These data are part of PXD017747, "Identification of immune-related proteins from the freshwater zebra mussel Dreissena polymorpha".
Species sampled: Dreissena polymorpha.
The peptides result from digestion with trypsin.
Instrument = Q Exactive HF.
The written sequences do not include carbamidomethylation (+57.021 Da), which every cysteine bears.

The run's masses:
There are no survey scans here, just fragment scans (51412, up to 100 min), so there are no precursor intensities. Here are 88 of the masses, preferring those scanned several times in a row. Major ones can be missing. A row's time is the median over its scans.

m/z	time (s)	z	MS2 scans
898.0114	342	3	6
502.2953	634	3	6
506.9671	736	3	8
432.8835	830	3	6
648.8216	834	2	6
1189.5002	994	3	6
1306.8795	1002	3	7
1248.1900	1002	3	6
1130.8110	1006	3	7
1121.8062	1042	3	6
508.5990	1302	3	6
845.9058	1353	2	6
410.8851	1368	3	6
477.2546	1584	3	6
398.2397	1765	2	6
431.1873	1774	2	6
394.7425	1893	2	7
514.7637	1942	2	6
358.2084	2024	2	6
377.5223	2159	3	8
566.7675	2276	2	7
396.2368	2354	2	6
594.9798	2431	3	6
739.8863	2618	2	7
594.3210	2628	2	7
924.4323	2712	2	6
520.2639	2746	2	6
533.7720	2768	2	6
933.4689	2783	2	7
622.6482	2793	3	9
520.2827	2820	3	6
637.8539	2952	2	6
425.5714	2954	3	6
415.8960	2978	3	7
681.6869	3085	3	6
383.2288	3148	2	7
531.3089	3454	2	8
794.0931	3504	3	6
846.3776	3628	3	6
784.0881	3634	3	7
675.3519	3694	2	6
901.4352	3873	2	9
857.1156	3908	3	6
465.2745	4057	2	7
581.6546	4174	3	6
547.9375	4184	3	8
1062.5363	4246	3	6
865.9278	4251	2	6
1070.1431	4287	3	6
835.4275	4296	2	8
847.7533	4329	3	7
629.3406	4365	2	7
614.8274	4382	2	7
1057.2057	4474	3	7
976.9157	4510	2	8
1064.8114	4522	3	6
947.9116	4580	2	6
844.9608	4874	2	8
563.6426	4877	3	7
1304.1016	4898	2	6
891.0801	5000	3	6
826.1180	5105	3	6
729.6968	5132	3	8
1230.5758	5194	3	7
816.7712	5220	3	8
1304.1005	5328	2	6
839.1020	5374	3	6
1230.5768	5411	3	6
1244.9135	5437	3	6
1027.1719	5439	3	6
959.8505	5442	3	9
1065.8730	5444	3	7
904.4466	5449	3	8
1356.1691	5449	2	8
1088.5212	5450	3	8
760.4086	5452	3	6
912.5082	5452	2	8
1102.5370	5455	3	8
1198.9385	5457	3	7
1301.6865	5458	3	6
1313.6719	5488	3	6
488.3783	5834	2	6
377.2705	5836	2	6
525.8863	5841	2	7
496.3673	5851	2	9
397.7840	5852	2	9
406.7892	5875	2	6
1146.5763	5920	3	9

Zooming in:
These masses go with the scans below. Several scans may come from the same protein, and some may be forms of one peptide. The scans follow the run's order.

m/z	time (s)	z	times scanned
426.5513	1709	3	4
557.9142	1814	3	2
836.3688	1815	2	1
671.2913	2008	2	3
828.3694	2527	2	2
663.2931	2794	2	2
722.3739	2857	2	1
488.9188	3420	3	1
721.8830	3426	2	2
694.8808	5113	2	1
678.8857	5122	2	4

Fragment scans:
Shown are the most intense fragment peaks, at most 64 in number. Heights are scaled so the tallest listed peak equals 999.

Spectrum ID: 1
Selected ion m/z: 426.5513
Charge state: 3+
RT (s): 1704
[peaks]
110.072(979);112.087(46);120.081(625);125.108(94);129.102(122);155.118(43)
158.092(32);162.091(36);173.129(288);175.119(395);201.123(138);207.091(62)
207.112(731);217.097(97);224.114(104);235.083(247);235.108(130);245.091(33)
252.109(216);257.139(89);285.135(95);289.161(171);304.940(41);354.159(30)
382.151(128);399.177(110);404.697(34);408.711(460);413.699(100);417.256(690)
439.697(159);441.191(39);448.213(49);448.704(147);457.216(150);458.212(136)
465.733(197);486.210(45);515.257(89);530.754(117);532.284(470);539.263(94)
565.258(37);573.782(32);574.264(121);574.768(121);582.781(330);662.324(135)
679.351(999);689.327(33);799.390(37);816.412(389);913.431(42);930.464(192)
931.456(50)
Call: LSFNHFDKNR (secure)
What each peak is:
Imm-H	110.072
Imm-R-NH3	112.087
Imm-F	120.081
y1-NH3+	158.092
a2+	173.129
y1+	175.119
b2+	201.123
internal SF-CO	207.112
internal SF-H2O	217.097
internal NH-CO	224.114
internal SF	235.108
internal NH	252.109
internal HF-CO	257.139
internal HF	285.135
y2+	289.161
internal FNH	399.177
y6++	408.711
y3+	417.256
y7-NH3++	457.216
y7++	465.733
internal SFNH	486.210
y4-NH3+	515.257
y8-NH3++	530.754
y4+	532.284
y8++	539.263
y9-H2O++	573.782
y9-NH3++	574.264
y9-NH3++ isotope	574.768
y9++	582.781
y5-NH3+	662.324
y5+	679.351
y6-NH3+	799.390
y6+	816.412
y7-NH3+	913.431
y7+	930.464

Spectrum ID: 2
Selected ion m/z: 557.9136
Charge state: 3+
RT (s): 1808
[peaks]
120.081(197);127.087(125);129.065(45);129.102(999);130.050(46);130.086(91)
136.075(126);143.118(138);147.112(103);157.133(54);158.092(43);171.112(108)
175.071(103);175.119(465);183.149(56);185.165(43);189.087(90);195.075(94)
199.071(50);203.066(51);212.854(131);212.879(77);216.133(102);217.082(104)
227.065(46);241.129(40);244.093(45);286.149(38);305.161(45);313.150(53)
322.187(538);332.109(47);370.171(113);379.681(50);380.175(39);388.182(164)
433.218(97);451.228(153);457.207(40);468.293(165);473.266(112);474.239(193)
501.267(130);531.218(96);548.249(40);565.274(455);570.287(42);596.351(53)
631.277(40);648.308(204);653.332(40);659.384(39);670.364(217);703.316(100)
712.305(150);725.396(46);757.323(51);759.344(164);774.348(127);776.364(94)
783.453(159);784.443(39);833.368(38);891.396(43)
Call: DSKGISEDQM[Oxidation]NEFR (secure)
What each peak is:
Imm-F	120.081
y1-NH3+	158.092
a2+	175.071
y1+	175.119
b2+	203.066
y2-NH3+	305.161
b3-H2O+	313.150
y2+	322.187
internal SED	332.109
b4-H2O+	370.171
b4+	388.182
y3-H2O+	433.218
y3+	451.228
b5+	501.267
y4-NH3+	548.249
y4+	565.274
b6-H2O+	570.287
y5-CH4SO+	648.308
y5+	712.305
y6-CH4SO+	776.364
y7-CH4SO+	891.396

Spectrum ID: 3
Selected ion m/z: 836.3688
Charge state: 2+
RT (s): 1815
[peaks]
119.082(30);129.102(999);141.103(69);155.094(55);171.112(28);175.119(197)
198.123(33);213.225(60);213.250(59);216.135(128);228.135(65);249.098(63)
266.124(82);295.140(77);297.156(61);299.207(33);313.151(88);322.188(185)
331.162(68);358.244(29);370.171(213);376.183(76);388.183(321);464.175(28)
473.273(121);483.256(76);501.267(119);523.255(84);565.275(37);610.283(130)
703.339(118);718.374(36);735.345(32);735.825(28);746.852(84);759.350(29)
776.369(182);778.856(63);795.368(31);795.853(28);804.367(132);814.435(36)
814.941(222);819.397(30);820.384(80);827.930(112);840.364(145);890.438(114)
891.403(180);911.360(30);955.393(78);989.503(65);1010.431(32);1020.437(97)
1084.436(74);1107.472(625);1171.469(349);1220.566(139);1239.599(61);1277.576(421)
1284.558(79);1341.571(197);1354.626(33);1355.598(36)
The same neutral mass as scan 2, in a different charge state and at about the same time. Shared peaks include that scan's b4+, b5+, y1+, y2+ and y4+.
Call: DSKGISEDQM[Oxidation]NEFR (secure)
What each peak is:
y1+	175.119
internal KGI	299.207
b3-H2O+	313.151
y2+	322.188
b3+	331.162
b4-H2O+	370.171
b4+	388.183
a5+	473.273
b5-H2O+	483.256
b5+	501.267
y4+	565.275
y12-CH4SO++	703.339
y12++	735.345
y13-CH4SO++	746.852
y6-CH4SO+	776.369
y13++	778.856
precursor-CH4SO++	804.367
y6+	840.364
y7+	955.393
y8-CH4SO+	1020.437
y8+	1084.436
b10+	1107.472
y9+	1171.469
y11-CH4SO+	1277.576
y10+	1284.558
y11+	1341.571
Further peaks fit a co-eluting peptide: HQGVMVGMGQKDSYVGDEAQSKR, 3+, precursor 836.40. Ions: b2+ 266.124, y8+ 890.438, y9+ 989.503, y11+ 1239.599, y12+ 1354.626

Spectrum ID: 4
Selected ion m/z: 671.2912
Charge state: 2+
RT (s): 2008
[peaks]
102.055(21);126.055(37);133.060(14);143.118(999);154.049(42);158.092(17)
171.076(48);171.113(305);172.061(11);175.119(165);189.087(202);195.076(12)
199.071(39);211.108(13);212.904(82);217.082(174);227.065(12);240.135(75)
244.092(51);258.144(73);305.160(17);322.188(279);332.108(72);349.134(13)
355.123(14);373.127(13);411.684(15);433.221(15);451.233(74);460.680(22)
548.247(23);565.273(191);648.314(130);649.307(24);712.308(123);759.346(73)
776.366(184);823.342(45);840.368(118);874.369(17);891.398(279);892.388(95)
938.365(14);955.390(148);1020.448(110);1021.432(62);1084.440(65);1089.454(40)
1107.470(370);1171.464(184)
Against scan 2, this peptide measures about 330.15 Da lighter. Recurring here: scan 2's y1+, y2+, y3+, y4+ and y5+. Shifted by that mass: scan 2's b5+ to 171.113 (b2+ here).
Call: GISEDQM[Oxidation]NEFR (secure)
What each peak is:
Imm-E	102.055
a2+	143.118
y1-NH3+	158.092
b2+	171.113
y1+	175.119
internal SE-CO	189.087
internal SE-H2O	199.071
internal SE	217.082
b3-H2O+	240.135
internal DQ	244.092
b3+	258.144
y2-NH3+	305.160
y2+	322.188
internal SED	332.108
y6-H2O++	411.684
y3-H2O+	433.221
y3+	451.233
y4-NH3+	548.247
y4+	565.273
y5-CH4SO+	648.314
y5+	712.308
y6-CH4SO+	776.366
y6-NH3+	823.342
y6+	840.368
y7-CH4SO+	891.398
y7-NH3+	938.365
y7+	955.390
y8+	1084.440
y9-CH4SO+	1107.470
y9+	1171.464

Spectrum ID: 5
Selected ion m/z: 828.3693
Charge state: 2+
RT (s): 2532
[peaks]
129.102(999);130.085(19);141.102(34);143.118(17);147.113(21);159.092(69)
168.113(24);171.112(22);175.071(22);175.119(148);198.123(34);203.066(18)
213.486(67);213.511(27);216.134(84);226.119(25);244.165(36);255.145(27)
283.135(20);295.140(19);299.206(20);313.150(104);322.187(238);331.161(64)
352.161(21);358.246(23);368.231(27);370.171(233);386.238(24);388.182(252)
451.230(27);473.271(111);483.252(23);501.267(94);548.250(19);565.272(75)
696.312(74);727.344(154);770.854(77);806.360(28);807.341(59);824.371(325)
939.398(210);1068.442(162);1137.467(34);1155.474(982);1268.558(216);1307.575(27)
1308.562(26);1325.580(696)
Against scan 2, the neutral mass is about 15.99 Da lighter. Recurring here: scan 2's b2+, b4+, b5+, y1+, y2+, y3+ and y4+. Shifted by that mass: that scan's y5+ to 696.312.
Call: DSKGISEDQMNEFR (secure)
What each peak is:
internal GI-CO	143.118
internal GI	171.112
a2+	175.071
y1+	175.119
internal SK-H2O	198.123
b2+	203.066
internal SK	216.134
internal KGI	299.206
b3-H2O+	313.150
y2+	322.187
b3+	331.161
b4-H2O+	370.171
internal SKGI	386.238
b4+	388.182
y3+	451.230
a5+	473.271
b5-H2O+	483.252
b5+	501.267
y4-NH3+	548.250
y4+	565.272
y5+	696.312
y12++	727.344
y13++	770.854
y6-H2O+	806.360
y6-NH3+	807.341
y6+	824.371
y7+	939.398
y8+	1068.442
y9-H2O+	1137.467
y9+	1155.474
y10+	1268.558
y11-H2O+	1307.575
y11-NH3+	1308.562
y11+	1325.580

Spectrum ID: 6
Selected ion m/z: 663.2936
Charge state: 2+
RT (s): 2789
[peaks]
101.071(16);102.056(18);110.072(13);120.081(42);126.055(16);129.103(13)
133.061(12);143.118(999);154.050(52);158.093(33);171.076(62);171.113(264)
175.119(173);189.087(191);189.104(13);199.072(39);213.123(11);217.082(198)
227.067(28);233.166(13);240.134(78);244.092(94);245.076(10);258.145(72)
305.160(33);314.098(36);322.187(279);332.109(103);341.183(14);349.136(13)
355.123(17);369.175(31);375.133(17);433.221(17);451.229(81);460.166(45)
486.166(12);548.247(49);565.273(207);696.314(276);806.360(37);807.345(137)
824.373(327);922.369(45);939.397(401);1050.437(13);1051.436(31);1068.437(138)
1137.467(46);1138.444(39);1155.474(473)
Compared with scan 4, the neutral mass is about 16.00 Da lighter. The peaks in common include scan 4's b2+, b3+, y1+, y2+, y3+ and y4+. Moved by the same mass: that scan's y5+ to 696.314, y6+ to 824.373, y7+ to 939.397, y8+ to 1068.437, y9+ to 1155.474.
Call: GISEDQMNEFR (secure)
What each peak is:
Imm-Q	101.071
Imm-E	102.056
Imm-F	120.081
a2+	143.118
y1-NH3+	158.093
b2+	171.113
y1+	175.119
internal SE-CO	189.087
internal SE-H2O	199.072
internal SE	217.082
internal ED-H2O	227.067
b3-H2O+	240.134
internal DQ	244.092
internal ED	245.076
b3+	258.145
y2-NH3+	305.160
internal SED-H2O	314.098
y2+	322.187
internal SED	332.109
b4-H2O+	369.175
internal DQM	375.133
y3-H2O+	433.221
y3+	451.229
internal SEDQ	460.166
y4-NH3+	548.247
y4+	565.273
y5+	696.314
y6-H2O+	806.360
y6-NH3+	807.345
y6+	824.373
y7-NH3+	922.369
y7+	939.397
y8-H2O+	1050.437
y8+	1068.437
y9-H2O+	1137.467
y9-NH3+	1138.444
y9+	1155.474

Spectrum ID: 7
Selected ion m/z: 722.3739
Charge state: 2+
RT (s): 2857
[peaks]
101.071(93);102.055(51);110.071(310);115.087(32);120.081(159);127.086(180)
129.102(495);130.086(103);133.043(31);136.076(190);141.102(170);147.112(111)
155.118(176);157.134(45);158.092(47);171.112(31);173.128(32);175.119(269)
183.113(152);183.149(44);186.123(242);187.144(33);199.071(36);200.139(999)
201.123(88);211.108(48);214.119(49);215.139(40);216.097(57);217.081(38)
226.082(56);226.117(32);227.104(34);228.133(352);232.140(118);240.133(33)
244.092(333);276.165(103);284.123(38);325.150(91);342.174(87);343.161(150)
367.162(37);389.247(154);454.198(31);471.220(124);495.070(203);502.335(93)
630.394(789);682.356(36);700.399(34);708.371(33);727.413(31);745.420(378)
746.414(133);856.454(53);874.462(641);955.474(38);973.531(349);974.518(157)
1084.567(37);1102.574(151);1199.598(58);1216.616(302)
Call: NINEVEN[Deamidated]QILTR (secure)
What each peak is:
Imm-Q	101.071
Imm-E	102.055
y1-NH3+	158.092
y1+	175.119
internal LT-CO	187.144
a2+	200.139
b2-NH3+	211.108
internal LT	215.139
internal NE-CO	216.097
internal NE-H2O	226.082
b2+	228.133
internal NE	244.092
y2+	276.165
b3-NH3+	325.150
b3+	342.174
internal NEV	343.161
y3+	389.247
b4+	471.220
y4+	502.335
y5+	630.394
y6-H2O+	727.413
y6+	745.420
y7-H2O+	856.454
y7+	874.462
y8+	973.531
y9-H2O+	1084.567
y9+	1102.574
y10-NH3+	1199.598
y10+	1216.616

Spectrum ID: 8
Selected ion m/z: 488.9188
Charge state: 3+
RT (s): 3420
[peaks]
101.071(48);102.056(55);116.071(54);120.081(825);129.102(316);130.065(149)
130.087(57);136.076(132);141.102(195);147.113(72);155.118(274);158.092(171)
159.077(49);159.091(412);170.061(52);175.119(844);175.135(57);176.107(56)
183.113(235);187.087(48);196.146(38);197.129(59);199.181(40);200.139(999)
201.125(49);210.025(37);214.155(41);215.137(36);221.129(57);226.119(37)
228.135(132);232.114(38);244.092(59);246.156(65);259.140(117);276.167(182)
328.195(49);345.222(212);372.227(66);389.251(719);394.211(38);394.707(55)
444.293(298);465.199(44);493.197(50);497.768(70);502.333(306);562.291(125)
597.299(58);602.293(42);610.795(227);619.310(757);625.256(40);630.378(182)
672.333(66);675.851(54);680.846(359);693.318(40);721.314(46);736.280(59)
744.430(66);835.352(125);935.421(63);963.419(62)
Compared with scan 7, the neutral mass is about 21.00 Da heavier. Recurring here: scan 7's b2+, y1+, y2+, y3+ and y4+.
Call: NINEVENQILTR with a sodium ion in place of a proton (+21.982 Da) (unlocalised) (probable)
What each peak is:
Imm-Q	101.071
Imm-E	102.056
y1-NH3+	158.092
y1+	175.119
internal LT-H2O	197.129
a2+	200.139
internal LT	215.137
b2+	228.135
internal NE	244.092
y2-NH3+	259.140
y2+	276.167
y3-NH3+	372.227
y3+	389.251
y8++	497.768
y4+	502.333
y9++	562.291
y10-NH3++	610.795
y10++	619.310
y11++	675.851
a6+	693.318
b6+	721.314
y6+	744.430
b7+	835.352
a8+	935.421
b8+	963.419

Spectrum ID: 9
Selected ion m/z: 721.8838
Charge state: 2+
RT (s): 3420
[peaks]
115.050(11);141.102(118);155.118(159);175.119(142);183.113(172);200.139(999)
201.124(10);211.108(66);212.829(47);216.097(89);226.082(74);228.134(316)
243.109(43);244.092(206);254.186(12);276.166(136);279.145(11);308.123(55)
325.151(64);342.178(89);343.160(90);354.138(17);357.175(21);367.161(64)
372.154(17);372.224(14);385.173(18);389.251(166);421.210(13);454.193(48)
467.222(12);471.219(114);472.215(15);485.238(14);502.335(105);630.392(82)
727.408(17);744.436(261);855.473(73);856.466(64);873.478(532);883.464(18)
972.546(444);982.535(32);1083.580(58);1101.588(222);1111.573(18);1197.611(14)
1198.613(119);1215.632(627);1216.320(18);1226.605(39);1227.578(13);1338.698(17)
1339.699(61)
Compared with scan 7, the neutral mass is about 0.98 Da lighter. The peaks in common include scan 7's b2+, b3+, b4+, y1+, y2+, y3+, y4+ and y5+. Shifted by that mass: that scan's y6+ to 744.436, y7+ to 873.478, y8+ to 972.546, y9+ to 1101.588, y10+ to 1215.632.
Call: NINEVENQILTR (secure)
What each peak is:
y1+	175.119
a2+	200.139
b2-NH3+	211.108
internal NE-CO	216.097
internal NE-H2O	226.082
b2+	228.134
internal NQ	243.109
internal NE	244.092
y2+	276.166
b3-NH3+	325.151
b3+	342.178
internal NEV	343.160
internal ENQ-H2O	354.138
internal INE	357.175
internal ENQ	372.154
y3-NH3+	372.224
y3+	389.251
b4-NH3+	454.193
b4+	471.219
internal ENQI	485.238
y4+	502.335
y5+	630.392
y6-NH3+	727.408
y6+	744.436
y7-H2O+	855.473
y7+	873.478
y8+	972.546
y9-H2O+	1083.580
y9+	1101.588
y10-H2O+	1197.611
y10-NH3+	1198.613
y10+	1215.632

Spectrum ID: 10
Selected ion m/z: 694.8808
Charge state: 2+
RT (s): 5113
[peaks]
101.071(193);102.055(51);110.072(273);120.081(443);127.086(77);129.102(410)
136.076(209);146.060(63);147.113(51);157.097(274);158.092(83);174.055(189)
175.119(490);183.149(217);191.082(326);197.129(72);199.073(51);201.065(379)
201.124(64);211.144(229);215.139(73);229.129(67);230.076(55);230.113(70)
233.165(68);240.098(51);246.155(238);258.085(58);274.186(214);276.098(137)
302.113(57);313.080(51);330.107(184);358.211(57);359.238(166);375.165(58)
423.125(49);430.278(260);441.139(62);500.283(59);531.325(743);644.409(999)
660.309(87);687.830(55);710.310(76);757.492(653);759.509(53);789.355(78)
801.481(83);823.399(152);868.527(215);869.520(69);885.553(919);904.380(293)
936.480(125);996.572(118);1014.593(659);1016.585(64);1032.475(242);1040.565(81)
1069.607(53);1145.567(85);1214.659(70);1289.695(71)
Call: VGW[Dioxidation]EQLLTAIAR (probable)
What each peak is:
Imm-Q	101.071
Imm-E	102.055
a2+	129.102
b2+	157.097
y1-NH3+	158.092
y1+	175.119
internal LT-H2O	197.129
internal LT	215.139
y2-NH3+	229.129
y2+	246.155
internal GW[Dioxidation]	276.098
y3+	359.238
b3+	375.165
y4+	430.278
y5+	531.325
y6+	644.409
y7+	757.492
y8-NH3+	868.527
y8+	885.553
y9-H2O+	996.572
y9+	1014.593
y11+	1289.695

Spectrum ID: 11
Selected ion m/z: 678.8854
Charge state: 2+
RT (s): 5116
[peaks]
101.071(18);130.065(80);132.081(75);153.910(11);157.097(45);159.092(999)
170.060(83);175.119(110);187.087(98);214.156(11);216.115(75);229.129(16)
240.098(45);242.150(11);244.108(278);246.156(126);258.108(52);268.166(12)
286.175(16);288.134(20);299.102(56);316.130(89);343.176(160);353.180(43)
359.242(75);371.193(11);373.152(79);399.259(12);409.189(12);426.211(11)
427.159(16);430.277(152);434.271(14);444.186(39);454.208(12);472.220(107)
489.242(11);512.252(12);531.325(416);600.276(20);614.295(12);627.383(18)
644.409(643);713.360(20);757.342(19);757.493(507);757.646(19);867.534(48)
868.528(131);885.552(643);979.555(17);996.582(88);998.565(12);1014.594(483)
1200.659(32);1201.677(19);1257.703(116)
Relative to scan 10, the neutral mass is about 31.99 Da lighter. Shared peaks include scan 10's y2+, y3+, y4+, y5+, y6+, y7+, y8+ and y9+. Shifted by that mass: scan 10's b3+ to 343.176, y11+ to 1257.703.
Call: VGWEQLLTAIAR (secure)
What each peak is:
Imm-Q	101.071
b2+	157.097
Imm-W	159.092
y1+	175.119
internal QL-CO	214.156
y2-NH3+	229.129
internal EQ-H2O	240.098
internal QL	242.150
internal GW	244.108
y2+	246.156
internal EQ	258.108
internal LTA-H2O	268.166
internal LTA	286.175
internal WE-CO	288.134
internal WE	316.130
b3+	343.176
internal EQL-H2O	353.180
y3+	359.242
internal EQL	371.193
internal GWE	373.152
internal LLTA	399.259
y4+	430.277
y8-H2O++	434.271
internal WEQ	444.186
b4-H2O+	454.208
b4+	472.220
y5+	531.325
b5+	600.276
y6-NH3+	627.383
y6+	644.409
b6+	713.360
y7+	757.493
y8-H2O+	867.534
y8-NH3+	868.528
y8+	885.552
y9-H2O+	996.582
y9+	1014.594
y11+	1257.703

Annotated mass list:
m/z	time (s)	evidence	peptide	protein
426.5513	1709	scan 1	LSFNHFDKNR	F-actin cross-linking protein (A0A9D4KXE1)
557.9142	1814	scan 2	DSKGISEDQM[Oxidation]NEFR	F-actin cross-linking protein (A0A9D4KXE1)
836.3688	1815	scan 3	DSKGISEDQM[Oxidation]NEFR	F-actin cross-linking protein (A0A9D4KXE1)
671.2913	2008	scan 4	GISEDQM[Oxidation]NEFR	F-actin cross-linking protein (A0A9D4KXE1)
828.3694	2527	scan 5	DSKGISEDQMNEFR	F-actin cross-linking protein (A0A9D4KXE1)
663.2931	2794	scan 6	GISEDQMNEFR	F-actin cross-linking protein (A0A9D4KXE1)
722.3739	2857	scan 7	NINEVEN[Deamidated]QILTR	F-actin cross-linking protein (A0A9D4KXE1)
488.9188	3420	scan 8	NINEVENQILTR and a sodium ion in place of a proton (+21.982 Da), position not fixed by the fragments	F-actin cross-linking protein (A0A9D4KXE1)
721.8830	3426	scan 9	NINEVENQILTR	F-actin cross-linking protein (A0A9D4KXE1)
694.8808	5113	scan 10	VGW[Dioxidation]EQLLTAIAR	F-actin cross-linking protein (A0A9D4KXE1)
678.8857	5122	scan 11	VGWEQLLTAIAR	F-actin cross-linking protein (A0A9D4KXE1)

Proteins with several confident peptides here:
- Scans 1, 2, 3, 4, 5, 6, 7, 8, 9, 10 and 11: 5 peptides of F-actin cross-linking protein (DPMN_090261, A0A9D4KXE1). These scans cover residues 713-760 of its 927 residues.